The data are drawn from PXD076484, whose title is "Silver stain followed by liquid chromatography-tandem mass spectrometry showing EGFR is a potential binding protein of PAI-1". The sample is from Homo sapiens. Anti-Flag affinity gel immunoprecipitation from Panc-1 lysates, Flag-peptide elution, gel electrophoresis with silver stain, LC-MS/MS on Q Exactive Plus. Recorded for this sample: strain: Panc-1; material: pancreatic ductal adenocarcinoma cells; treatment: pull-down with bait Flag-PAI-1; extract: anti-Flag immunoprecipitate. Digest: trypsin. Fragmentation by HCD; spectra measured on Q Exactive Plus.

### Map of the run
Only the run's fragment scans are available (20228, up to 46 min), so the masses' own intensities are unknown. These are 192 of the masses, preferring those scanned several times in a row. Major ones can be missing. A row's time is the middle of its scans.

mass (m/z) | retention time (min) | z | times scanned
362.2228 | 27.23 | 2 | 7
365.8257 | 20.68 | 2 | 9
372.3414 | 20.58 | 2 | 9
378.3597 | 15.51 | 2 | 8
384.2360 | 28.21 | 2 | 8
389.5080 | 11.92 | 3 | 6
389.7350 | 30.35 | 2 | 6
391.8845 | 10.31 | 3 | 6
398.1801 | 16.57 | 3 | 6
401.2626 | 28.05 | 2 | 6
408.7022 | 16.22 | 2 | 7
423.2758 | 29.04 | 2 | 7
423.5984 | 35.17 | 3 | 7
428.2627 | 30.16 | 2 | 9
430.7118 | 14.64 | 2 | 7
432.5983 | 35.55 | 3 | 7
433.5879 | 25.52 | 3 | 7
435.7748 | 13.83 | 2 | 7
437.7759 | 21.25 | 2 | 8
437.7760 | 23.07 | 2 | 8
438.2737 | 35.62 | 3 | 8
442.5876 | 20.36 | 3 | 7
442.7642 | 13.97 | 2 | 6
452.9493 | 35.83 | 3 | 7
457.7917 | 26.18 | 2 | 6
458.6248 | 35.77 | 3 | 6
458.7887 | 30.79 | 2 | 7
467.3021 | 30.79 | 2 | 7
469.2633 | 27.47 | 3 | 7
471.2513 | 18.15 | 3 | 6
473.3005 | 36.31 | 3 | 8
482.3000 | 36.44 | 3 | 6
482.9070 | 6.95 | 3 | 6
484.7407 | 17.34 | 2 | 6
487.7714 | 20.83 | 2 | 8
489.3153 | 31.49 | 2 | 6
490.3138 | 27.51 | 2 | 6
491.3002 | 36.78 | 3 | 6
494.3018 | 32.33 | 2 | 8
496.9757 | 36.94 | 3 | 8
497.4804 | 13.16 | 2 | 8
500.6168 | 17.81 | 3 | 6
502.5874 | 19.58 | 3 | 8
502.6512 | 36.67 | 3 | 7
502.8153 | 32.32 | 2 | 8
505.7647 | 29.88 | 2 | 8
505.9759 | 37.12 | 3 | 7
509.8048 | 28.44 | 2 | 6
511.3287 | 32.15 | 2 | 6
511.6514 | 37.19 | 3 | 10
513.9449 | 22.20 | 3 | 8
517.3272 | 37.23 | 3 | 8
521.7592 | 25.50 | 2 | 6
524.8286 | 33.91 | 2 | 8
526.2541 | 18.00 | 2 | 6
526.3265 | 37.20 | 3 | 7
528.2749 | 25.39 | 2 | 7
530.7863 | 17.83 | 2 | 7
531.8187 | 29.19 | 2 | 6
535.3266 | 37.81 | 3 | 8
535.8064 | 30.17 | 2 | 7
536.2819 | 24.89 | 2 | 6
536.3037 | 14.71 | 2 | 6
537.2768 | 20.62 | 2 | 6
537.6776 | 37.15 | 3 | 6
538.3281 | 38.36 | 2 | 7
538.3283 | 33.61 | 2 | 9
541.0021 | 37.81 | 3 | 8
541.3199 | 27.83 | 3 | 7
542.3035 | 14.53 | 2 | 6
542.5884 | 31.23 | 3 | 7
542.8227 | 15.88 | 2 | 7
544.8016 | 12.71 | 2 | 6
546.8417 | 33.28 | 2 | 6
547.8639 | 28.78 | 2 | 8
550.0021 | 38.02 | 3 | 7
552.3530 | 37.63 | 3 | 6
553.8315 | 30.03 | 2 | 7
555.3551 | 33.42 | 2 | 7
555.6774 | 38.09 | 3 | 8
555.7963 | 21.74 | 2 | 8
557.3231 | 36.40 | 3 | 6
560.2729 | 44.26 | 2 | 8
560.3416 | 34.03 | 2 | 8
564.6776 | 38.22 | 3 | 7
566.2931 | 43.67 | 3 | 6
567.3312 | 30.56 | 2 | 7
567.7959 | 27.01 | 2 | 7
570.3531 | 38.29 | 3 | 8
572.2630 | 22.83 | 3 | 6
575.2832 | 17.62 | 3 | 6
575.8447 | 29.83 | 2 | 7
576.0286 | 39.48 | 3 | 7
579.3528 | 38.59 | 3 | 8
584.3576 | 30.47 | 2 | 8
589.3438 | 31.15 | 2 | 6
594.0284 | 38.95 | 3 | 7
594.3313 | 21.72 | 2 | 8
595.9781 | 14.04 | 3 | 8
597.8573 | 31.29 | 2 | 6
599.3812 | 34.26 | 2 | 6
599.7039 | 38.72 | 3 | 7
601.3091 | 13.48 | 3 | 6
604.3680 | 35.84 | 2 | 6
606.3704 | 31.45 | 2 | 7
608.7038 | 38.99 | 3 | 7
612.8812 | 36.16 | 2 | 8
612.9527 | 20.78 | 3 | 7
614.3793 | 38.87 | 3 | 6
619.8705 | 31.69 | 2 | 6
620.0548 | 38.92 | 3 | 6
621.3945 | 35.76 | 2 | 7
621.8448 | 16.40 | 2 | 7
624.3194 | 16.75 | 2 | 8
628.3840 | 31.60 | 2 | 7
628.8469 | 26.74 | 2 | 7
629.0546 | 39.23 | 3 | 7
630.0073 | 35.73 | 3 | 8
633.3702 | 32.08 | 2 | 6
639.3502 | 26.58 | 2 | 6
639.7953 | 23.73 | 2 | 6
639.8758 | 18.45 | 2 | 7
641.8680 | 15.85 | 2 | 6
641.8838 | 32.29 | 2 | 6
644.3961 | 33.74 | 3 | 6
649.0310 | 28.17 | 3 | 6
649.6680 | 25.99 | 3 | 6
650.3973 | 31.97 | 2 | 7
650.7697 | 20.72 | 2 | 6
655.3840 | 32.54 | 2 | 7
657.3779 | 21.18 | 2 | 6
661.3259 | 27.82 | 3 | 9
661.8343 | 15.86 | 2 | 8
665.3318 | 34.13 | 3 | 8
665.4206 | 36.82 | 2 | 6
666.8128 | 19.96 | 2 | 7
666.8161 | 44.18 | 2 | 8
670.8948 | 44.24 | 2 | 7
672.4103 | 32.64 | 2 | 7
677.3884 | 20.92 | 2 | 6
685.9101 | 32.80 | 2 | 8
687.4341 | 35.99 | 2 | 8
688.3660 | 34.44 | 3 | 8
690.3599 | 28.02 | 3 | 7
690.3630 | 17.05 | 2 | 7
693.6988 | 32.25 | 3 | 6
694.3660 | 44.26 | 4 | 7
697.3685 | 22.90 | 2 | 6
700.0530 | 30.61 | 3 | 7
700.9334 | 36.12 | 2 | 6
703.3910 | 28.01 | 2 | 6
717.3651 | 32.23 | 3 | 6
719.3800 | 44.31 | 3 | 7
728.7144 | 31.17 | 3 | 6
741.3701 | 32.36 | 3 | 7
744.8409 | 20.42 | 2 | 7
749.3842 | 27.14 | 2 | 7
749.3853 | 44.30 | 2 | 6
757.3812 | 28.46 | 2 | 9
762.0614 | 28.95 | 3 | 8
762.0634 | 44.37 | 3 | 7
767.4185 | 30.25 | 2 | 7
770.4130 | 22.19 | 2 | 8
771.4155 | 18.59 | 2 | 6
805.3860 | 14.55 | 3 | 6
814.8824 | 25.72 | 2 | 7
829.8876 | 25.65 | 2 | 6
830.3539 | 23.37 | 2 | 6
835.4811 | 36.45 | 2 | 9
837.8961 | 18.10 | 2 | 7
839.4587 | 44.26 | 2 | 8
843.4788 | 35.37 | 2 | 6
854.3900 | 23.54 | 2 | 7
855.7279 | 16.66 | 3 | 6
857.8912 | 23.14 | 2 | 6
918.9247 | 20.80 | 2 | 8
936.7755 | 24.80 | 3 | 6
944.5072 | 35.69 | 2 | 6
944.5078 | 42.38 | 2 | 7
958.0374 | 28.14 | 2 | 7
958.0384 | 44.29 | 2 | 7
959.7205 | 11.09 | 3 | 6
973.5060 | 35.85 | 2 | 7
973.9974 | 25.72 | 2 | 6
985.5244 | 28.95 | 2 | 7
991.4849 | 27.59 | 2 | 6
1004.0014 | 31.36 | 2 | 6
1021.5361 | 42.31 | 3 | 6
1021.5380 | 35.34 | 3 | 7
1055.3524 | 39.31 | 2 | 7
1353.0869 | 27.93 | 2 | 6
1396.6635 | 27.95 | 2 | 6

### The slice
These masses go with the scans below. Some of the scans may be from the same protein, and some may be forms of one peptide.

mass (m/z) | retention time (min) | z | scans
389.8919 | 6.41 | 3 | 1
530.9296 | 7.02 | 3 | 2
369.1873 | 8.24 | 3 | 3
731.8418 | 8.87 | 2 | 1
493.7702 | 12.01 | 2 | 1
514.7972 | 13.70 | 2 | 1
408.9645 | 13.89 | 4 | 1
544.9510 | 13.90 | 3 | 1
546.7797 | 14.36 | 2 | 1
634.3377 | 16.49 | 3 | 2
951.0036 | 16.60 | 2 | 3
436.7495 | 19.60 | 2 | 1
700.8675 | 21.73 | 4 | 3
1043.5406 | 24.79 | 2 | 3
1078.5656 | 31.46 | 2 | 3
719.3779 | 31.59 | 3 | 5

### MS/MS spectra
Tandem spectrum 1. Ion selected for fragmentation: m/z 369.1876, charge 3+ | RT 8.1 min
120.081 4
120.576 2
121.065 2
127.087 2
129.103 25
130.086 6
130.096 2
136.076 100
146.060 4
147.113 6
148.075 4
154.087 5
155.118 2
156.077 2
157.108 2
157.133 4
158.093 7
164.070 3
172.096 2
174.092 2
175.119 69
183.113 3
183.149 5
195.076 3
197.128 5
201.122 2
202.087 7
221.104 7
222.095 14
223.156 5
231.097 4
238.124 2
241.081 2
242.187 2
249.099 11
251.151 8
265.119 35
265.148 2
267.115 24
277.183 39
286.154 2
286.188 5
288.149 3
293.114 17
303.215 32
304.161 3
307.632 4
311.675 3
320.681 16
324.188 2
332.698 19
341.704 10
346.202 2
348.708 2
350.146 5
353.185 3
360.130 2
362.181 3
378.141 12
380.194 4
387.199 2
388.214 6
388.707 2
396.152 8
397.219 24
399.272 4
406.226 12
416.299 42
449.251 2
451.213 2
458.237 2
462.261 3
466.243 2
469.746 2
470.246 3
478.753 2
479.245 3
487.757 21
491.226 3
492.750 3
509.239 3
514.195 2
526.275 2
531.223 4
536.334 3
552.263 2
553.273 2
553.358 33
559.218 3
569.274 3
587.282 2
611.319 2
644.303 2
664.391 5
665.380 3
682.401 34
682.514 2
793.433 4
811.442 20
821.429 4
Candidates, best first:
1) MYEEHLKR: 0.99
Protein: Enhancer of rudimentary homolog (ERH, P84090)
Ions assigned:
| m/z | ion |
|---|---|
| 175.12 | y1 |
| 303.22 | y2 |
| 416.30 | y3 |
| 553.36 | y4 |
| 277.18 | y4^2+ |
| 682.40 | y5 |
| 341.70 | y5^2+ |
| 811.44 | y6 |
| 406.23 | y6^2+ |
| 487.76 | y7^2+ |
| 157.11 | y1-H2O |
| 158.09 | y1-NH3 |
| 286.19 | y2-NH3 |
| 399.27 | y3-NH3 |
| 536.33 | y4-NH3 |
| 664.39 | y5-H2O |
| 665.38 | y5-NH3 |
| 332.70 | y5-H2O^2+ |
| 793.43 | y6-H2O |
| 397.22 | y6-H2O^2+ |
| 478.75 | y7-H2O^2+ |
| 479.25 | y7-NH3^2+ |
| 267.12 | a2 |
| 223.16 | internal HL-CO |
| 242.19 | internal LK |
| 251.15 | internal HL |
| 265.12 | internal YE-CO |
| 293.11 | internal YE |
| 362.18 | internal EHL-H2O |
| 378.14 | internal EEH-H2O |
| 380.19 | internal EHL |
| 396.15 | internal EEH |
| 509.24 | internal EEHL |
| 559.22 | internal YEEH |
| 136.08 | imm(Y) |

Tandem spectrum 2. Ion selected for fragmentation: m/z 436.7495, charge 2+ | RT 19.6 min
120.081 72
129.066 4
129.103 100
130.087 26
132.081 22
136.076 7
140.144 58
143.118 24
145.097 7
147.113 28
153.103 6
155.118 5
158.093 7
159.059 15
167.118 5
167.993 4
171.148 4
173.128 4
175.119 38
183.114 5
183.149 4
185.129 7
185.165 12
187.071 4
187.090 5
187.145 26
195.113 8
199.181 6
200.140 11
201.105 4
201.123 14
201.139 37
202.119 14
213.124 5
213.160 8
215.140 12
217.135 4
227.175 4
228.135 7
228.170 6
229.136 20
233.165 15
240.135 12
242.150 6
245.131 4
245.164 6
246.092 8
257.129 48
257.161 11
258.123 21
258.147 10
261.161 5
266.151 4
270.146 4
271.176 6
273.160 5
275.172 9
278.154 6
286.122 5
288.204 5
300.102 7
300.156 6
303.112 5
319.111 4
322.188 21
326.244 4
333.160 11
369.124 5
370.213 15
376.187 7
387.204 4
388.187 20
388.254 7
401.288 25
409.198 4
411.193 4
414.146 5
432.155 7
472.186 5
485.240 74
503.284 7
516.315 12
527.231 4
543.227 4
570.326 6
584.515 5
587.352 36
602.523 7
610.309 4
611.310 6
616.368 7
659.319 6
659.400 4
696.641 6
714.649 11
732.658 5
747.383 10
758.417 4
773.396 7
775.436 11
Candidates, best first:
1) QQIDQLK: 0.35
2) QQIDLQK: 0.15
3) KNQNIQK: 0.10
4) something unlisted: 0.40
Protein: Golgin subfamily B member 1 (GOLGB1, Q14789), if the peptide is right
Ions assigned, taking the likeliest candidate:
| m/z | ion |
|---|---|
| 147.11 | y1 |
| 388.25 | y3 |
| 503.28 | y4 |
| 616.37 | y5 |
| 257.13 | b2 |
| 370.21 | b3 |
| 485.24 | b4 |
| 129.10 | y1-H2O |
| 130.09 | y1-NH3 |

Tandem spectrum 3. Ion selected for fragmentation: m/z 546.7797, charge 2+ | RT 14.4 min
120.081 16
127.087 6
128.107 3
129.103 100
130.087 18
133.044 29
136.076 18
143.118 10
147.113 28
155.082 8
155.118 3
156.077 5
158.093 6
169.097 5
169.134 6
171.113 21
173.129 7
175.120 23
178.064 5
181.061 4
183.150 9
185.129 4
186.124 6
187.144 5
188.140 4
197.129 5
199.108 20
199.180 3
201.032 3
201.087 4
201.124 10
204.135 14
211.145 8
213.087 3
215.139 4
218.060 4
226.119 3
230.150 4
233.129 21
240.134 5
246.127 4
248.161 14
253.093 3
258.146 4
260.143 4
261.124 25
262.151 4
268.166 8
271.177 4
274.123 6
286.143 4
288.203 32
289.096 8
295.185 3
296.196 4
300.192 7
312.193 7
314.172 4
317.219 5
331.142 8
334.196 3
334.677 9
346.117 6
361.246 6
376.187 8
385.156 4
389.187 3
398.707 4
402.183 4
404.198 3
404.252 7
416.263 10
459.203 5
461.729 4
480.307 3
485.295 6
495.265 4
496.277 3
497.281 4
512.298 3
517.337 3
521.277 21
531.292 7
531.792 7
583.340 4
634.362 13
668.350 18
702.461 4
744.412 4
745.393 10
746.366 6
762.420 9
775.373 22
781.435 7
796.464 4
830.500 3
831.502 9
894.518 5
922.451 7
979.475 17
Candidates, best first:
1) LGC(cam)QIC(cam)LTK: 0.99
Protein: Adrenodoxin, mitochondrial (FDX1, P10109)
Ions assigned:
| m/z | ion |
|---|---|
| 147.11 | y1 |
| 248.16 | y2 |
| 361.25 | y3 |
| 521.28 | y4 |
| 634.36 | y5 |
| 762.42 | y6 |
| 922.45 | y7 |
| 461.73 | y7^2+ |
| 979.48 | y8 |
| 171.11 | b2 |
| 331.14 | b3 |
| 459.20 | b4 |
| 129.10 | y1-H2O |
| 130.09 | y1-NH3 |
| 230.15 | y2-H2O |
| 744.41 | y6-H2O |
| 745.39 | y6-NH3 |
| 143.12 | a2 |
| 346.12 | internal GC(cam)Q |
| 402.18 | internal C(cam)QI |
| 133.04 | imm(C(cam)) |
Apparently also in the isolation window: MKEALLSIGK (2+, m/z 545.32): y2 204.14, b2 260.14, y3 317.22, b3 389.19, y4 404.25, y5 517.34, y8 830.50

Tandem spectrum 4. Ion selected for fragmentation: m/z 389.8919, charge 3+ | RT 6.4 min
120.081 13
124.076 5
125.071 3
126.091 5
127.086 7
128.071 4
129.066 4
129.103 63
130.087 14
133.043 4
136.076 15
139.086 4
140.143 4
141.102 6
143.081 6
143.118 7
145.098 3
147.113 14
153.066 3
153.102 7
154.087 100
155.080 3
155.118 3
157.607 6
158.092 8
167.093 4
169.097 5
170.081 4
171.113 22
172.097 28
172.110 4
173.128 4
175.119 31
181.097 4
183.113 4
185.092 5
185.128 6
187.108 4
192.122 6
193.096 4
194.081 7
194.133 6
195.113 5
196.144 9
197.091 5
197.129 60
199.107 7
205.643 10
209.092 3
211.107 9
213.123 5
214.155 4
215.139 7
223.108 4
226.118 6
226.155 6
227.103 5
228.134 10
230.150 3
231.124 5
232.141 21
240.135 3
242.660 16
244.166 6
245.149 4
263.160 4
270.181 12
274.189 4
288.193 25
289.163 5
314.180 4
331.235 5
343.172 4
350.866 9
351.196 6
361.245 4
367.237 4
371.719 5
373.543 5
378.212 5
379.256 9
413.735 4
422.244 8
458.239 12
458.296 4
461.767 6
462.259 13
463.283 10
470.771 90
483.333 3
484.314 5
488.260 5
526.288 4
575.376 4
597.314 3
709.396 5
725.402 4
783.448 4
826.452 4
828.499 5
Candidates, best first:
1) VQPTKRPEGR: 0.99
Protein: Enhancer of rudimentary homolog (ERH, P84090)
Ions assigned:
| m/z | ion |
|---|---|
| 175.12 | y1 |
| 232.14 | y2 |
| 181.10 | y3^2+ |
| 458.24 | y4 |
| 371.72 | y6^2+ |
| 422.24 | y7^2+ |
| 470.77 | y8^2+ |
| 314.18 | y8^3+ |
| 228.13 | b2 |
| 158.09 | y1-NH3 |
| 343.17 | y3-H2O |
| 597.31 | y5-NH3 |
| 725.40 | y6-NH3 |
| 826.45 | y7-NH3 |
| 413.74 | y7-NH3^2+ |
| 461.77 | y8-H2O^2+ |
| 462.26 | y8-NH3^2+ |
| 526.29 | y9-NH3^2+ |
| 211.11 | b2-NH3 |
| 709.40 | internal PTKRPE |

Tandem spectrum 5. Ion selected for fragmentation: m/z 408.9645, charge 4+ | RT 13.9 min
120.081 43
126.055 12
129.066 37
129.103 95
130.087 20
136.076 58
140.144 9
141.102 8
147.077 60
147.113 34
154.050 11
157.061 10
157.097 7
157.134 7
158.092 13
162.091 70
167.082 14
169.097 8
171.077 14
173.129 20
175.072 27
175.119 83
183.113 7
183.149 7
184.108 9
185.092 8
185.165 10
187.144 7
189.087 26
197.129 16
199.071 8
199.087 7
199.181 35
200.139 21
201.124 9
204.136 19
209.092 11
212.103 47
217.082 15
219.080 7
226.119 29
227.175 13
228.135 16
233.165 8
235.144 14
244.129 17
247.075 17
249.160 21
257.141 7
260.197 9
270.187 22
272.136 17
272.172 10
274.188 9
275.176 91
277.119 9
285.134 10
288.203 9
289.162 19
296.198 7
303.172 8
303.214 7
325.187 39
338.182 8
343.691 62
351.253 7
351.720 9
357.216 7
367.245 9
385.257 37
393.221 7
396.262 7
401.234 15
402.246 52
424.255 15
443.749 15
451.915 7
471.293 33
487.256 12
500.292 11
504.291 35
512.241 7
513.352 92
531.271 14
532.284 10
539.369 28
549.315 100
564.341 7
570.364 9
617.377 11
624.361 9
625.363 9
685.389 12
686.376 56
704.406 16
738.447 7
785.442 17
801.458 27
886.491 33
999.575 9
Candidates, best first:
1) SSSEDKITVHFINR: 0.99
Protein: Adrenodoxin, mitochondrial (FDX1, P10109)
Ions assigned:
| m/z | ion |
|---|---|
| 175.12 | y1 |
| 289.16 | y2 |
| 402.25 | y3 |
| 549.32 | y4 |
| 686.38 | y5 |
| 343.69 | y5^2+ |
| 785.44 | y6 |
| 393.22 | y6^2+ |
| 886.49 | y7 |
| 443.75 | y7^2+ |
| 999.58 | y8 |
| 500.29 | y8^2+ |
| 564.34 | y9^2+ |
| 175.07 | b2 |
| 158.09 | y1-NH3 |
| 272.14 | y2-NH3 |
| 532.28 | y4-NH3 |
| 157.06 | b2-H2O |
| 147.08 | a2 |
| 338.18 | internal TVH |
| 357.22 | internal DKI |
| 120.08 | imm(F) |

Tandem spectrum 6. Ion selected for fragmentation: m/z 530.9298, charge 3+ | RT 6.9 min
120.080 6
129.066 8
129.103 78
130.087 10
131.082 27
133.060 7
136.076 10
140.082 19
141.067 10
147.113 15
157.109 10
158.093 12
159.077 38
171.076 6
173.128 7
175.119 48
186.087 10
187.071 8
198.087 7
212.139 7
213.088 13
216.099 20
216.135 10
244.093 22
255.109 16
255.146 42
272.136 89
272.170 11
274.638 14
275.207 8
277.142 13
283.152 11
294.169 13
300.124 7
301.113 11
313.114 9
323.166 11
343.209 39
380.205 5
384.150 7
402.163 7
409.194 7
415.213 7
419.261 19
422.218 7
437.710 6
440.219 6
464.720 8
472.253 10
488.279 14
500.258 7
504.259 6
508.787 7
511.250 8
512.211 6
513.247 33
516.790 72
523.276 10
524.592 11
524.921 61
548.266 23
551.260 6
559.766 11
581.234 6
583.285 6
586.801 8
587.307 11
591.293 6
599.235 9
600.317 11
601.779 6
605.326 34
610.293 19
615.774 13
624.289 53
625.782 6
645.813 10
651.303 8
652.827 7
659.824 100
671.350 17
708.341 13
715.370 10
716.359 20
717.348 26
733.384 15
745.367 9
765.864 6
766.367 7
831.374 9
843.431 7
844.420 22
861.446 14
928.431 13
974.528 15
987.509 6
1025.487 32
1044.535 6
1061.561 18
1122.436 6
Candidates, best first:
1) TGGADQSLQQGEGSKK: 0.99
Protein: Signal recognition particle 19 kDa protein (SRP19, P09132)
Ions assigned:
| m/z | ion |
|---|---|
| 147.11 | y1 |
| 275.21 | y2 |
| 419.26 | y4 |
| 605.33 | y6 |
| 733.38 | y7 |
| 861.45 | y8 |
| 974.53 | y9 |
| 1061.56 | y10 |
| 652.83 | y12^2+ |
| 745.37 | y15^2+ |
| 159.08 | b2 |
| 216.10 | b3 |
| 402.16 | b5 |
| 129.10 | y1-H2O |
| 130.09 | y1-NH3 |
| 715.37 | y7-H2O |
| 716.36 | y7-NH3 |
| 843.43 | y8-H2O |
| 844.42 | y8-NH3 |
| 422.22 | y8-H2O^2+ |
| 1044.54 | y10-NH3 |
| 586.80 | y11-NH3^2+ |
| 708.34 | y14-NH3^2+ |
| 141.07 | b2-H2O |
| 198.09 | b3-H2O |
| 384.15 | b5-H2O |
| 512.21 | b6-H2O |
| 131.08 | a2 |
| 524.92 | p-H2O^3+ |
| 186.09 | internal GGA |
| 244.09 | internal GAD |
| 301.11 | internal GGAD |
| 587.31 | y11-NH3^2+ isotope |
Apparently also in the isolation window: RDHRPPC(cam)AQEAPR (3+, m/z 530.60): y1 175.12, b2 272.14, y2 272.17, y3 343.21, b3 409.19, y4 472.25, y6 671.35, y7 831.37, y8 928.43, y9 1025.49

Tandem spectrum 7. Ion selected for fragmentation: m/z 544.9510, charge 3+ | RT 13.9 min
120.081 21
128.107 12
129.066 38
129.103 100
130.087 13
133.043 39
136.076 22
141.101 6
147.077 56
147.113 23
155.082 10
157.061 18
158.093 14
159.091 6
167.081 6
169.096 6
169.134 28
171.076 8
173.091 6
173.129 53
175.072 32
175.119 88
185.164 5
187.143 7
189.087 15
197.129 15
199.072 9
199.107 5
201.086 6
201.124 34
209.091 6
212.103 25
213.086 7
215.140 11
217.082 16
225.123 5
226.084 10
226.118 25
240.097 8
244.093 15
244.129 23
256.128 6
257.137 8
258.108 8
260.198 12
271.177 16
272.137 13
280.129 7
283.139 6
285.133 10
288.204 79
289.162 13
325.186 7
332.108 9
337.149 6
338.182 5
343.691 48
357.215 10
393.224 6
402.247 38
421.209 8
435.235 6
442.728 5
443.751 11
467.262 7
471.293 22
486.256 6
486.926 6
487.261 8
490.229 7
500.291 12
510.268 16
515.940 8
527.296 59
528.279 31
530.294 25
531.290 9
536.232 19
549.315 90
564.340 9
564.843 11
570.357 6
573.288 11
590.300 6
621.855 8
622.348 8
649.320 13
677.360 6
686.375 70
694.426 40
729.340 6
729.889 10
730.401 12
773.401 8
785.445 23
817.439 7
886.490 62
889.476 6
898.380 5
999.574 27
The same neutral mass as scan 5, in a different charge state and at about the same time. Recurring here: scan 5's y5^2+, y6, y6^2+, y7, y7^2+, y8, y8^2+ and y9^2+.
Candidates, best first:
1) SSSEDKITVHFINR: 0.99
Protein: Adrenodoxin, mitochondrial (FDX1, P10109)
Ions assigned:
| m/z | ion |
|---|---|
| 175.12 | y1 |
| 289.16 | y2 |
| 402.25 | y3 |
| 549.32 | y4 |
| 686.38 | y5 |
| 343.69 | y5^2+ |
| 785.45 | y6 |
| 393.22 | y6^2+ |
| 886.49 | y7 |
| 443.75 | y7^2+ |
| 999.57 | y8 |
| 500.29 | y8^2+ |
| 564.34 | y9^2+ |
| 621.86 | y10^2+ |
| 729.89 | y12^2+ |
| 486.93 | y12^3+ |
| 773.40 | y13^2+ |
| 515.94 | y13^3+ |
| 175.07 | b2 |
| 158.09 | y1-NH3 |
| 272.14 | y2-NH3 |
| 435.24 | y7-NH3^2+ |
| 157.06 | b2-H2O |
| 244.09 | b3-H2O |
| 729.34 | b7-H2O |
| 147.08 | a2 |
| 332.11 | internal SED |
| 338.18 | internal TVH |
| 357.22 | internal DKI |
| 486.26 | internal EDKI |
| 120.08 | imm(F) |
| 487.26 | y12^3+ isotope |
| 564.84 | y9^2+ isotope |
Apparently also in the isolation window: KYEDIC(cam)PSTHNM(ox)DVPNIK (4+, m/z 545.01): y1 147.11, y2 260.20, b3 421.21, y4 471.29, b4 536.23, y5 570.36, b5 649.32

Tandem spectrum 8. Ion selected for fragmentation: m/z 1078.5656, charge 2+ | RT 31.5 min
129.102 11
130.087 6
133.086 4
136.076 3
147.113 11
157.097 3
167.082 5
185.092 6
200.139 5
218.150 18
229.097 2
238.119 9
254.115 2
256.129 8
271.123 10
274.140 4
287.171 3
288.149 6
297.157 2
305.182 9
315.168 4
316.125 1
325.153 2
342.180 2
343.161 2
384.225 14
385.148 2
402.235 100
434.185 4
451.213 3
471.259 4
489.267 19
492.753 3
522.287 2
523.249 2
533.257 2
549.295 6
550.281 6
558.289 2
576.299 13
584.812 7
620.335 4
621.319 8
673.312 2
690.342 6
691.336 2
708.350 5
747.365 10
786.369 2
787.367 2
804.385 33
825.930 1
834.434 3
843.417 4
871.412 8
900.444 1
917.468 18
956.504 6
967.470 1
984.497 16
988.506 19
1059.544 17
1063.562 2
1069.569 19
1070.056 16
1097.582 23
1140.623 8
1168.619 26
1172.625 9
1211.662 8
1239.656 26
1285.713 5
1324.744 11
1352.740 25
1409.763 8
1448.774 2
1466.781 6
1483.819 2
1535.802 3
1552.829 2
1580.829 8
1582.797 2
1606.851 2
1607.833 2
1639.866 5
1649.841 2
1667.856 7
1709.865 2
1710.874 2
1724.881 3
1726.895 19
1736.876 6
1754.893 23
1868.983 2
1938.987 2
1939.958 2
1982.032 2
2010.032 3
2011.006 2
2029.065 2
Candidates, best first:
1) MRYVASYLLAALGGNSSPSAK: 0.99
Protein: Large ribosomal subunit protein P2 (RPLP2, P05387)
Ions assigned:
| m/z | ion |
|---|---|
| 147.11 | y1 |
| 218.15 | y2 |
| 305.18 | y3 |
| 402.24 | y4 |
| 489.27 | y5 |
| 576.30 | y6 |
| 690.34 | y7 |
| 747.37 | y8 |
| 804.39 | y9 |
| 917.47 | y10 |
| 988.51 | y11 |
| 1059.54 | y12 |
| 1172.63 | y13 |
| 1285.71 | y14 |
| 1448.77 | y15 |
| 1535.80 | y16 |
| 1606.85 | y17 |
| 1868.98 | y19 |
| 288.15 | b2 |
| 451.21 | b3 |
| 550.28 | b4 |
| 621.32 | b5 |
| 708.35 | b6 |
| 871.41 | b7 |
| 984.50 | b8 |
| 1097.58 | b9 |
| 1168.62 | b10 |
| 584.81 | b10^2+ |
| 1239.66 | b11 |
| 620.34 | b11^2+ |
| 1352.74 | b12 |
| 1409.76 | b13 |
| 1466.78 | b14 |
| 1580.83 | b15 |
| 1667.86 | b16 |
| 834.43 | b16^2+ |
| 1754.89 | b17 |
| 1938.99 | b19 |
| 129.10 | y1-H2O |
| 130.09 | y1-NH3 |
| 200.14 | y2-H2O |
| 287.17 | y3-H2O |
| 384.23 | y4-H2O |
| 471.26 | y5-H2O |
| 558.29 | y6-H2O |
| 673.31 | y7-NH3 |
| 786.37 | y9-H2O |
| 900.44 | y10-NH3 |
| 271.12 | b2-NH3 |
| 434.19 | b3-NH3 |
| 533.26 | b4-NH3 |
| 967.47 | b8-NH3 |
| 1649.84 | b16-H2O |
| 1736.88 | b17-H2O |
| 522.29 | a4 |
| 843.42 | a7 |
| 956.50 | a8 |
| 1140.62 | a10 |
| 1211.66 | a11 |
| 1324.74 | a12 |
| 1552.83 | a15 |
| 1639.87 | a16 |
| 1726.90 | a17 |
| 1070.06 | p-NH3^2+ |
| 157.10 | internal SP-CO |
| 167.08 | internal SP-H2O |
| 185.09 | internal SP |
| 238.12 | internal PSA-H2O |
| 256.13 | internal PSA |
| 316.13 | internal GGNS |
| 342.18 | internal LGGN |
| 343.16 | internal SPSA |
| 136.08 | imm(Y) |

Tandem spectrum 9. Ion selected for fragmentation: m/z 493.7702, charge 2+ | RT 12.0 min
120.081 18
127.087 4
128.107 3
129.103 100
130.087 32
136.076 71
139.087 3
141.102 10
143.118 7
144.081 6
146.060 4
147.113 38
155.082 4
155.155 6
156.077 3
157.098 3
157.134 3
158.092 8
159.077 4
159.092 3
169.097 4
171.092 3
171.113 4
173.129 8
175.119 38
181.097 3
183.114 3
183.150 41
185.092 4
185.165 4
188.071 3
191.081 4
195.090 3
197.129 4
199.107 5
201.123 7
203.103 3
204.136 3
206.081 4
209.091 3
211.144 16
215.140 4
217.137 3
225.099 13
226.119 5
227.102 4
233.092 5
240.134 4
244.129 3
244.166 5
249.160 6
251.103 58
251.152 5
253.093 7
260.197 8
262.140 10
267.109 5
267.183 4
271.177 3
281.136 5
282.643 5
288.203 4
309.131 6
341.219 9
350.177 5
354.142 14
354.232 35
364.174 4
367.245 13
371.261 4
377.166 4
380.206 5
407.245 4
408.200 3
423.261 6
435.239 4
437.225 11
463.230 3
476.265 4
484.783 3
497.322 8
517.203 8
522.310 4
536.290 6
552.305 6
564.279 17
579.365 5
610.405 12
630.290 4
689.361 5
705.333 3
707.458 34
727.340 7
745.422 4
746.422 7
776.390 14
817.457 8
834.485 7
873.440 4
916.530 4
Candidates, best first: unknown

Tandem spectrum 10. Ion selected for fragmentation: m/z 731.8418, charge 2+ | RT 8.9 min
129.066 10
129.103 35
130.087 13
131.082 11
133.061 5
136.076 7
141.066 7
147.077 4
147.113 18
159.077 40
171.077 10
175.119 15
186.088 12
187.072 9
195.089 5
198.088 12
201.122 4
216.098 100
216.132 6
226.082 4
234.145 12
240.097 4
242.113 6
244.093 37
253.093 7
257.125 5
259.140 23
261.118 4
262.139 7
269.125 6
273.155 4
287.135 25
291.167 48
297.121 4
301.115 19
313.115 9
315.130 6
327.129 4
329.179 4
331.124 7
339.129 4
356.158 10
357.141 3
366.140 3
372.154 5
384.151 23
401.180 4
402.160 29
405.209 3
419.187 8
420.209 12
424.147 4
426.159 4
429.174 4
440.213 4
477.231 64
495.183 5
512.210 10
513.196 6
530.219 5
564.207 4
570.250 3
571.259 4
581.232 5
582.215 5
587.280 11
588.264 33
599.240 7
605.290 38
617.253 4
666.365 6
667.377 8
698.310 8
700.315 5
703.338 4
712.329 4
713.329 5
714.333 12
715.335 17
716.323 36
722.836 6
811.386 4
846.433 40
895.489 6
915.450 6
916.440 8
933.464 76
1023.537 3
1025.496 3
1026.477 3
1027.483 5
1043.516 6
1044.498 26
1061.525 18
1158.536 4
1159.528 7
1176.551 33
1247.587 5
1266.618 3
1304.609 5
Compared with scan 6, the neutral mass is about 128.10 Da lighter. Recurring here: that scan's b2, b3, b5 and y1. Moved by the same mass: scan 6's y4 to 291.17 (y3 here), y6 to 477.23 (y5 here), y7 to 605.29 (y6 here), y9 to 846.43 (y8 here), y10 to 933.46 (y9 here).
Candidates, best first:
1) TGGADQSLQQGEGSK: 0.99
Protein: Signal recognition particle 19 kDa protein (SRP19, P09132)
Ions assigned:
| m/z | ion |
|---|---|
| 147.11 | y1 |
| 234.15 | y2 |
| 291.17 | y3 |
| 420.21 | y4 |
| 477.23 | y5 |
| 605.29 | y6 |
| 846.43 | y8 |
| 933.46 | y9 |
| 1061.53 | y10 |
| 1176.55 | y11 |
| 1247.59 | y12 |
| 1304.61 | y13 |
| 159.08 | b2 |
| 216.10 | b3 |
| 287.14 | b4 |
| 402.16 | b5 |
| 530.22 | b6 |
| 617.25 | b7 |
| 129.10 | y1-H2O |
| 130.09 | y1-NH3 |
| 216.13 | y2-H2O |
| 273.16 | y3-H2O |
| 587.28 | y6-H2O |
| 588.26 | y6-NH3 |
| 715.34 | y7-H2O |
| 716.32 | y7-NH3 |
| 915.45 | y9-H2O |
| 916.44 | y9-NH3 |
| 1043.52 | y10-H2O |
| 1044.50 | y10-NH3 |
| 1158.54 | y11-H2O |
| 1159.53 | y11-NH3 |
| 141.07 | b2-H2O |
| 198.09 | b3-H2O |
| 269.13 | b4-H2O |
| 384.15 | b5-H2O |
| 512.21 | b6-H2O |
| 513.20 | b6-NH3 |
| 599.24 | b7-H2O |
| 712.33 | b8-H2O |
| 131.08 | a2 |
| 259.14 | a4 |
| 722.84 | p-H2O^2+ |
| 129.07 | internal GA |
| 186.09 | internal QG |
| 187.07 | internal AD |
| 201.12 | internal SL |
| 244.09 | internal DQ |
| 257.13 | internal QQ |
| 301.12 | internal GGAD |
| 313.12 | internal DQS-H2O |
| 315.13 | internal ADQ |
| 331.12 | internal DQS |
| 372.15 | internal GADQ |

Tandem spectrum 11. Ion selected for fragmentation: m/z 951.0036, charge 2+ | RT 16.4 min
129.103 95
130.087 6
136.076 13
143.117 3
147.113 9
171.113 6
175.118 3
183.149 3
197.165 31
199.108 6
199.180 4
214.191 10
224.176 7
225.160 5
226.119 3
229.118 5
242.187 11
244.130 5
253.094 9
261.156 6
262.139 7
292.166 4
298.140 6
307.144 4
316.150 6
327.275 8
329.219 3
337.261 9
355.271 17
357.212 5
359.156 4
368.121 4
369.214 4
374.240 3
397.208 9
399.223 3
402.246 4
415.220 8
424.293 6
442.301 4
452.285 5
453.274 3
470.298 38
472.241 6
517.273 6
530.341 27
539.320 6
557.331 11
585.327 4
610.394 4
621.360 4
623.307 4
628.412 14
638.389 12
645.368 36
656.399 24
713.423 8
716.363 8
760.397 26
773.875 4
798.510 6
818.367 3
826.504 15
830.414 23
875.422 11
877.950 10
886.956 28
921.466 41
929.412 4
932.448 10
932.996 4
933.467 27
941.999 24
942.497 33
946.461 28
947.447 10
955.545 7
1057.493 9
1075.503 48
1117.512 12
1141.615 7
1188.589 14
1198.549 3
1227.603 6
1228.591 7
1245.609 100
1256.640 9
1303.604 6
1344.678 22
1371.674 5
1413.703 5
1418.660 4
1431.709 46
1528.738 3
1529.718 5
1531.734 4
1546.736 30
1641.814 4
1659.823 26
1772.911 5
Candidates, best first:
1) KILDSVGIEADDDRLNK: 0.99
Protein: Large ribosomal subunit protein P2 (RPLP2, P05387)
Ions assigned:
| m/z | ion |
|---|---|
| 147.11 | y1 |
| 261.16 | y2 |
| 374.24 | y3 |
| 530.34 | y4 |
| 645.37 | y5 |
| 760.40 | y6 |
| 875.42 | y7 |
| 946.46 | y8 |
| 1075.50 | y9 |
| 1188.59 | y10 |
| 1245.61 | y11 |
| 623.31 | y11^2+ |
| 1344.68 | y12 |
| 1431.71 | y13 |
| 716.36 | y13^2+ |
| 1546.74 | y14 |
| 773.88 | y14^2+ |
| 1659.82 | y15 |
| 830.41 | y15^2+ |
| 1772.91 | y16 |
| 886.96 | y16^2+ |
| 242.19 | b2 |
| 355.27 | b3 |
| 470.30 | b4 |
| 557.33 | b5 |
| 656.40 | b6 |
| 713.42 | b7 |
| 826.50 | b8 |
| 955.55 | b9 |
| 1141.62 | b11 |
| 1256.64 | b12 |
| 1371.67 | b13 |
| 877.95 | b16^2+ |
| 129.10 | y1-H2O |
| 130.09 | y1-NH3 |
| 244.13 | y2-NH3 |
| 357.21 | y3-NH3 |
| 1057.49 | y9-H2O |
| 1227.60 | y11-H2O |
| 1228.59 | y11-NH3 |
| 1413.70 | y13-H2O |
| 1528.74 | y14-H2O |
| 1529.72 | y14-NH3 |
| 1641.81 | y15-H2O |
| 224.18 | b2-H2O |
| 225.16 | b2-NH3 |
| 337.26 | b3-H2O |
| 452.29 | b4-H2O |
| 453.27 | b4-NH3 |
| 539.32 | b5-H2O |
| 638.39 | b6-H2O |
| 214.19 | a2 |
| 327.28 | a3 |
| 442.30 | a4 |
| 798.51 | a8 |
| 942.00 | p-H2O^2+ |
| 942.50 | p-NH3^2+ |
| 143.12 | internal GI-CO |
| 171.11 | internal GI |
| 229.12 | internal LD |
| 298.14 | internal LDS-H2O |
| 316.15 | internal LDS |
| 359.16 | internal DSVG |
| 399.22 | internal VGIE |
| 415.22 | internal LDSV |

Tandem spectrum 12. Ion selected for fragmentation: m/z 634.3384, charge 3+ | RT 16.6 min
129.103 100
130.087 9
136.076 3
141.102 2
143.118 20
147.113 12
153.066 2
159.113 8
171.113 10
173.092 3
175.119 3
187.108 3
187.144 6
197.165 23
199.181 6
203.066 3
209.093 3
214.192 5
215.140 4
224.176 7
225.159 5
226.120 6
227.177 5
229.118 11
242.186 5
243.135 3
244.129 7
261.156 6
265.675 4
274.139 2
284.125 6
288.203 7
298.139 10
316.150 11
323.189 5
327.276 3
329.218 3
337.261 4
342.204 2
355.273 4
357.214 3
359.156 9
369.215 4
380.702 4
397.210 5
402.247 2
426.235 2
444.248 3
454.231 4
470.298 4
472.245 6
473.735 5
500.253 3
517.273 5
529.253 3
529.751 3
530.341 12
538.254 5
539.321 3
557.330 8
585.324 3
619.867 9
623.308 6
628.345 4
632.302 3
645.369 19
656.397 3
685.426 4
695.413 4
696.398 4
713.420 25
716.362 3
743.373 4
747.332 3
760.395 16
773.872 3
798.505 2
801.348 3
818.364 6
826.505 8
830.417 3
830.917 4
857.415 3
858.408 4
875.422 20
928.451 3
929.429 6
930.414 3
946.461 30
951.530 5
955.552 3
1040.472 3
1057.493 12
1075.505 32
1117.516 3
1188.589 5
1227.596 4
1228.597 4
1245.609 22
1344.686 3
Same neutral mass as scan 11, at another charge and at about the same time. The peaks in common include that scan's y9, y10, y11, y11^2+, y12, y13^2+, y14^2+ and y15^2+.
Candidates, best first:
1) KILDSVGIEADDDRLNK: 0.99
Protein: Large ribosomal subunit protein P2 (RPLP2, P05387)
Ions assigned:
| m/z | ion |
|---|---|
| 147.11 | y1 |
| 261.16 | y2 |
| 530.34 | y4 |
| 265.68 | y4^2+ |
| 645.37 | y5 |
| 323.19 | y5^2+ |
| 760.40 | y6 |
| 380.70 | y6^2+ |
| 875.42 | y7 |
| 946.46 | y8 |
| 473.74 | y8^2+ |
| 1075.51 | y9 |
| 538.25 | y9^2+ |
| 1188.59 | y10 |
| 1245.61 | y11 |
| 623.31 | y11^2+ |
| 1344.69 | y12 |
| 716.36 | y13^2+ |
| 773.87 | y14^2+ |
| 830.42 | y15^2+ |
| 242.19 | b2 |
| 355.27 | b3 |
| 470.30 | b4 |
| 557.33 | b5 |
| 656.40 | b6 |
| 713.42 | b7 |
| 357.21 | b7^2+ |
| 826.51 | b8 |
| 955.55 | b9 |
| 129.10 | y1-H2O |
| 130.09 | y1-NH3 |
| 244.13 | y2-NH3 |
| 743.37 | y6-NH3 |
| 857.42 | y7-H2O |
| 928.45 | y8-H2O |
| 929.43 | y8-NH3 |
| 1057.49 | y9-H2O |
| 529.25 | y9-H2O^2+ |
| 1227.60 | y11-H2O |
| 224.18 | b2-H2O |
| 225.16 | b2-NH3 |
| 337.26 | b3-H2O |
| 539.32 | b5-H2O |
| 695.41 | b7-H2O |
| 696.40 | b7-NH3 |
| 214.19 | a2 |
| 327.28 | a3 |
| 685.43 | a7 |
| 798.51 | a8 |
| 143.12 | internal GI-CO |
| 159.11 | internal SV-CO |
| 171.11 | internal GI |
| 187.11 | internal SV |
| 199.18 | internal IL-CO |
| 203.07 | internal DS |
| 215.14 | internal IE-CO |
| 227.18 | internal IL |
| 229.12 | internal LD |
| 243.14 | internal IE |
| 298.14 | internal LDS-H2O |
| 316.15 | internal LDS |
| 342.20 | internal ILD |
| 359.16 | internal DSVG |
| 529.75 | y9-H2O^2+ isotope |
| 830.92 | y15^2+ isotope |
| 1228.60 | y11-H2O isotope |

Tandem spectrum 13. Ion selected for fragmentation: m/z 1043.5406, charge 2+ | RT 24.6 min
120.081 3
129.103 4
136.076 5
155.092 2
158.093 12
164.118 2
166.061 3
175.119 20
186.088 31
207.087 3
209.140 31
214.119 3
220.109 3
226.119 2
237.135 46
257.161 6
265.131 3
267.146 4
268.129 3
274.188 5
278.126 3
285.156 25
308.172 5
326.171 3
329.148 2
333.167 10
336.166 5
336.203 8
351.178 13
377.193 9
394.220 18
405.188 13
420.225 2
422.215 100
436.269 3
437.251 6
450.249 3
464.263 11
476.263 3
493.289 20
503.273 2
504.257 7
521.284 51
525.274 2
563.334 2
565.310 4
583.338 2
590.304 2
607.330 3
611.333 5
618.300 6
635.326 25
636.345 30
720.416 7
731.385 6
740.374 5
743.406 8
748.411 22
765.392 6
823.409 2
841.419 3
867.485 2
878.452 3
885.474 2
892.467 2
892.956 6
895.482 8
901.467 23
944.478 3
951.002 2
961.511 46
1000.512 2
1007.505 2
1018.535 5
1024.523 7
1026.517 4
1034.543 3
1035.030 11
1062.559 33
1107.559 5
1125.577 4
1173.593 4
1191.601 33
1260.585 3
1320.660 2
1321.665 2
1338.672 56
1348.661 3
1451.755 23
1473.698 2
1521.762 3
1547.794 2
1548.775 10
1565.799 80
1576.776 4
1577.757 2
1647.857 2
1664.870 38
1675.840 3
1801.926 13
Candidates, best first:
1) NAVHVNLFETPVEAQYVR: 0.99
Protein: Lactadherin (MFGE8, Q08431)
Ions assigned:
| m/z | ion |
|---|---|
| 175.12 | y1 |
| 274.19 | y2 |
| 437.25 | y3 |
| 565.31 | y4 |
| 636.35 | y5 |
| 765.39 | y6 |
| 961.51 | y8 |
| 1062.56 | y9 |
| 1191.60 | y10 |
| 1338.67 | y11 |
| 1451.76 | y12 |
| 1565.80 | y13 |
| 1664.87 | y14 |
| 1801.93 | y15 |
| 901.47 | y15^2+ |
| 951.00 | y16^2+ |
| 186.09 | b2 |
| 285.16 | b3 |
| 422.22 | b4 |
| 521.28 | b5 |
| 635.33 | b6 |
| 748.41 | b7 |
| 895.48 | b8 |
| 1024.52 | b9 |
| 1125.58 | b10 |
| 1521.76 | b14 |
| 420.23 | y3-NH3 |
| 944.48 | y8-NH3 |
| 1173.59 | y10-H2O |
| 1320.66 | y11-H2O |
| 1547.79 | y13-H2O |
| 1548.78 | y13-NH3 |
| 892.47 | y15-H2O^2+ |
| 892.96 | y15-NH3^2+ |
| 267.15 | b3-H2O |
| 268.13 | b3-NH3 |
| 405.19 | b4-NH3 |
| 503.27 | b5-H2O |
| 504.26 | b5-NH3 |
| 618.30 | b6-NH3 |
| 731.39 | b7-NH3 |
| 878.45 | b8-NH3 |
| 1007.51 | b9-NH3 |
| 1107.56 | b10-H2O |
| 158.09 | a2 |
| 257.16 | a3 |
| 394.22 | a4 |
| 493.29 | a5 |
| 607.33 | a6 |
| 720.42 | a7 |
| 867.49 | a8 |
| 1034.54 | p-H2O^2+ |
| 1035.03 | p-NH3^2+ |
| 209.14 | internal VH-CO |
| 214.12 | internal VN |
| 237.14 | internal VH |
| 308.17 | internal AVH |
| 326.17 | internal PVE |
| 329.15 | internal EAQ |
| 336.20 | internal VHV |
| 351.18 | internal HVN |
| 450.25 | internal VHVN |
| 464.26 | internal HVNL |
| 120.08 | imm(F) |
| 136.08 | imm(Y) |
| 1321.67 | y11-H2O isotope |

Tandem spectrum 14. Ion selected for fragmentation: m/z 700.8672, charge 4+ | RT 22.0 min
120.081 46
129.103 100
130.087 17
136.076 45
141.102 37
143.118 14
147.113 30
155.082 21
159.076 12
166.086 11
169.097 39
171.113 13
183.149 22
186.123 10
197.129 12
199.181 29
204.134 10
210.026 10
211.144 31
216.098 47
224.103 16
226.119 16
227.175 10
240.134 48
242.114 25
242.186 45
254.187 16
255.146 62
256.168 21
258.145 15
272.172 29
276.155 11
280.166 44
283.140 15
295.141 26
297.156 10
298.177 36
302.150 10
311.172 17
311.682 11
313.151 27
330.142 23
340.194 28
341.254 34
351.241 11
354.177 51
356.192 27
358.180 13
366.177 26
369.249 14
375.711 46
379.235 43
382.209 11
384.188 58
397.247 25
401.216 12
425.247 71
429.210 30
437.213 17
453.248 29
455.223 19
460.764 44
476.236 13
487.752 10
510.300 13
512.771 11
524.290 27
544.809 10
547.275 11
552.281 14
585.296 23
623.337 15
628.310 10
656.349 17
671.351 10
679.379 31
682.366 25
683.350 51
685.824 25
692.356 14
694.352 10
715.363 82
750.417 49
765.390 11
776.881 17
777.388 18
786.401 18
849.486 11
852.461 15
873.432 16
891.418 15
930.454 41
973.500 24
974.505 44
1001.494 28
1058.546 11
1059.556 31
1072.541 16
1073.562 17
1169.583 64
Candidates, best first:
1) (+26)-LASVPAGGAVAVSAAPGSAAPAAGSAPAAAEEK: 0.85
2) something unlisted: 0.15
Protein: Large ribosomal subunit protein P2 (RPLP2, P05387)
Ions assigned:
| m/z | ion |
|---|---|
| 147.11 | y1 |
| 276.16 | y2 |
| 476.24 | y4 |
| 547.28 | y5 |
| 715.36 | y7 |
| 786.40 | y8 |
| 873.43 | y9 |
| 930.45 | y10 |
| 1001.49 | y11 |
| 1169.58 | y13 |
| 585.30 | y13^2+ |
| 776.88 | y18^2+ |
| 211.14 | b2 |
| 298.18 | b3 |
| 397.25 | b4 |
| 679.38 | b8 |
| 750.42 | b9 |
| 849.49 | b10 |
| 129.10 | y1-H2O |
| 130.09 | y1-NH3 |
| 258.15 | y2-H2O |
| 280.17 | b3-H2O |
| 379.24 | b4-H2O |
| 183.15 | a2 |
| 369.25 | a4 |
| 216.10 | internal GSA |
| 224.10 | internal PGS-H2O |
| 226.12 | internal PAG |
| 240.13 | internal AAP |
| 242.11 | internal PGS |
| 283.14 | internal PAGG |
| 297.16 | internal AAPG |
| 311.17 | internal AAPA |
| 313.15 | internal APGS |
| 354.18 | internal PAGGA |
| 384.19 | internal PGSAA |
| 453.25 | internal PAGGAV |
| 455.22 | internal PAAGSA |
| 777.39 | y18^2+ isotope |

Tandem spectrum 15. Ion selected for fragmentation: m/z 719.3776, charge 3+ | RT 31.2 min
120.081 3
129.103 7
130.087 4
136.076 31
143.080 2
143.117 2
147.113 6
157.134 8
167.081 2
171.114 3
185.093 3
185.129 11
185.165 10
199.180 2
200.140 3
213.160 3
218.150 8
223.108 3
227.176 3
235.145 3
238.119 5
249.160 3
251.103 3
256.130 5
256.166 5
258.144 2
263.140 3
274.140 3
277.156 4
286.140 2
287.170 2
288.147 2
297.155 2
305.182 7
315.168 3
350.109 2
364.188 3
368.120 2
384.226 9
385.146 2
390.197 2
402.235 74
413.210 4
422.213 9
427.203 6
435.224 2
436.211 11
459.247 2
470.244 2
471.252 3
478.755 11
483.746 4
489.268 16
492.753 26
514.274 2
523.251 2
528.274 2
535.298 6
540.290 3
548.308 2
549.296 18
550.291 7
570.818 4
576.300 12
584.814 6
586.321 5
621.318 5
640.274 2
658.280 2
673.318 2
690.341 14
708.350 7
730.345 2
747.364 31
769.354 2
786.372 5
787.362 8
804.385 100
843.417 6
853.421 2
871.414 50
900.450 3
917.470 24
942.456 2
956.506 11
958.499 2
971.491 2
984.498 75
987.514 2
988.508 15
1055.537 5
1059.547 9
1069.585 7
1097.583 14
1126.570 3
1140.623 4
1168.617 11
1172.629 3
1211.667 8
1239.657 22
Same neutral mass as scan 8, at another charge and at about the same time. The peaks in common include that scan's y6, y7, y8, y9, y10, y11, y12 and y13.
Candidates, best first:
1) MRYVASYLLAALGGNSSPSAK: 0.99
Protein: Large ribosomal subunit protein P2 (RPLP2, P05387)
Ions assigned:
| m/z | ion |
|---|---|
| 147.11 | y1 |
| 218.15 | y2 |
| 305.18 | y3 |
| 402.24 | y4 |
| 489.27 | y5 |
| 576.30 | y6 |
| 690.34 | y7 |
| 747.36 | y8 |
| 804.39 | y9 |
| 917.47 | y10 |
| 988.51 | y11 |
| 1059.55 | y12 |
| 1172.63 | y13 |
| 288.15 | b2 |
| 621.32 | b5 |
| 708.35 | b6 |
| 871.41 | b7 |
| 436.21 | b7^2+ |
| 984.50 | b8 |
| 492.75 | b8^2+ |
| 1097.58 | b9 |
| 549.30 | b9^2+ |
| 1168.62 | b10 |
| 584.81 | b10^2+ |
| 1239.66 | b11 |
| 129.10 | y1-H2O |
| 130.09 | y1-NH3 |
| 200.14 | y2-H2O |
| 287.17 | y3-H2O |
| 384.23 | y4-H2O |
| 471.25 | y5-H2O |
| 673.32 | y7-NH3 |
| 786.37 | y9-H2O |
| 787.36 | y9-NH3 |
| 900.45 | y10-NH3 |
| 427.20 | b7-H2O^2+ |
| 483.75 | b8-H2O^2+ |
| 540.29 | b9-H2O^2+ |
| 843.42 | a7 |
| 956.51 | a8 |
| 1069.59 | a9 |
| 1140.62 | a10 |
| 1211.67 | a11 |
| 143.08 | internal AA |
| 143.12 | internal VA-CO |
| 157.13 | internal LA-CO |
| 167.08 | internal SP-H2O |
| 171.11 | internal VA |
| 185.09 | internal SP |
| 185.13 | internal LA |
| 199.18 | internal LL-CO |
| 223.11 | internal SY-CO |
| 227.18 | internal LL |
| 235.15 | internal YV-CO |
| 238.12 | internal PSA-H2O |
| 249.16 | internal YL-CO |
| 251.10 | internal SY |
| 256.13 | internal PSA |
| 256.17 | internal LAA |
| 258.14 | internal VAS |
| 263.14 | internal YV |
| 277.16 | internal YL |
| 364.19 | internal SYL |
| 435.22 | internal ASYL |
| 136.08 | imm(Y) |

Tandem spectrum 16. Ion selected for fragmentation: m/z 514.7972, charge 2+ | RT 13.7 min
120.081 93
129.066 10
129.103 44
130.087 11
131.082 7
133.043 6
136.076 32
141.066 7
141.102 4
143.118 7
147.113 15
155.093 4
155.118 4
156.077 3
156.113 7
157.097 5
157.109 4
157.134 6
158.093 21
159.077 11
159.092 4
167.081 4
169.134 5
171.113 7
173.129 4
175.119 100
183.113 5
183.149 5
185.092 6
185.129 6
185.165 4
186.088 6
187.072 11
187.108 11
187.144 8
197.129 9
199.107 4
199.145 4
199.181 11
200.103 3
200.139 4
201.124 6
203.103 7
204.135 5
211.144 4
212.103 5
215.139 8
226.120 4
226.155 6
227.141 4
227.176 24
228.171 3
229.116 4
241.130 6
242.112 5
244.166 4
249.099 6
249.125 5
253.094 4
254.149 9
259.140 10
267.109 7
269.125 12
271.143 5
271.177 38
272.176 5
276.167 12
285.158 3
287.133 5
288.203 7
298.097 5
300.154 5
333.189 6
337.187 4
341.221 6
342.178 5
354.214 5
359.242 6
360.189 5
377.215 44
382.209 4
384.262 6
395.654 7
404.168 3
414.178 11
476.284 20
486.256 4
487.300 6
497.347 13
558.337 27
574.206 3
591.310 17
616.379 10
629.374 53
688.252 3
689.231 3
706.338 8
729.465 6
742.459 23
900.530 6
Candidates, best first:
1) GAGTLAAQALR: 0.99
Protein: Cytochrome c oxidase subunit 5B, mitochondrial (COX5B, P10606)
Ions assigned:
| m/z | ion |
|---|---|
| 175.12 | y1 |
| 288.20 | y2 |
| 359.24 | y3 |
| 487.30 | y4 |
| 558.34 | y5 |
| 629.37 | y6 |
| 742.46 | y7 |
| 900.53 | y9 |
| 129.07 | b2 |
| 186.09 | b3 |
| 287.13 | b4 |
| 157.11 | y1-H2O |
| 271.18 | y2-NH3 |
| 269.13 | b4-H2O |
| 382.21 | b5-H2O |
| 158.09 | a3 |
| 259.14 | a4 |
| 271.14 | internal AAQ |
| 342.18 | internal AAQA |
Apparently also in the isolation window: FEHC(cam)NFNDVTTR (3+, m/z 513.89): y2 276.17, y3 377.22, b3 414.18, y4 476.28, b4 574.21, y5 591.31, b5 688.25

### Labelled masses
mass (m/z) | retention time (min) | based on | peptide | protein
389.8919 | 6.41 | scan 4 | VQPTKRPEGR | ERH
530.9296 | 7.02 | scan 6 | TGGADQSLQQGEGSKK | SRP19
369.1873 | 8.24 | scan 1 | MYEEHLKR | ERH
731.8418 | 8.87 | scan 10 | TGGADQSLQQGEGSK | SRP19
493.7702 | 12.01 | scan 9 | unknown | -
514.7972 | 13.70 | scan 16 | GAGTLAAQALR | COX5B
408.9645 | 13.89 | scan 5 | SSSEDKITVHFINR | FDX1
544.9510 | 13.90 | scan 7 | SSSEDKITVHFINR | FDX1
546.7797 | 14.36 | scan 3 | LGC(cam)QIC(cam)LTK | FDX1
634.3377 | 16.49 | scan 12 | KILDSVGIEADDDRLNK | RPLP2
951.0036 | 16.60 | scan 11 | KILDSVGIEADDDRLNK | RPLP2
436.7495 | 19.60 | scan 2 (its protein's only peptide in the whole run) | QQIDQLK (only a guess) | GOLGB1, if the peptide is right (rests on one peptide)
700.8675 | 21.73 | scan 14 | (+26)-LASVPAGGAVAVSAAPGSAAPAAGSAPAAAEEK | RPLP2
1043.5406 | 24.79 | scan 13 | NAVHVNLFETPVEAQYVR | MFGE8
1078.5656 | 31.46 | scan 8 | MRYVASYLLAALGGNSSPSAK | RPLP2
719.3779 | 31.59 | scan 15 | MRYVASYLLAALGGNSSPSAK | RPLP2

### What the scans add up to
- Scans 1 and 4: 2 peptides of Enhancer of rudimentary homolog (ERH, P84090). These scans cover residues 8-17 and 35-42 of its 104 residues.
- Scans 3, 5 and 7: 2 peptides of Adrenodoxin, mitochondrial (FDX1, P10109). These scans cover residues 61-74 and 150-158 of its 184 residues.
- Scans 6 and 10: 2 peptides of Signal recognition particle 19 kDa protein (SRP19, P09132). These scans cover residues 122-137 of its 144 residues.
- Scans 8, 11, 12, 14 and 15: 3 peptides of Large ribosomal subunit protein P2 (RPLP2, P05387). These scans cover residues 1-21, 25-41 and 62-94 of its 115 residues.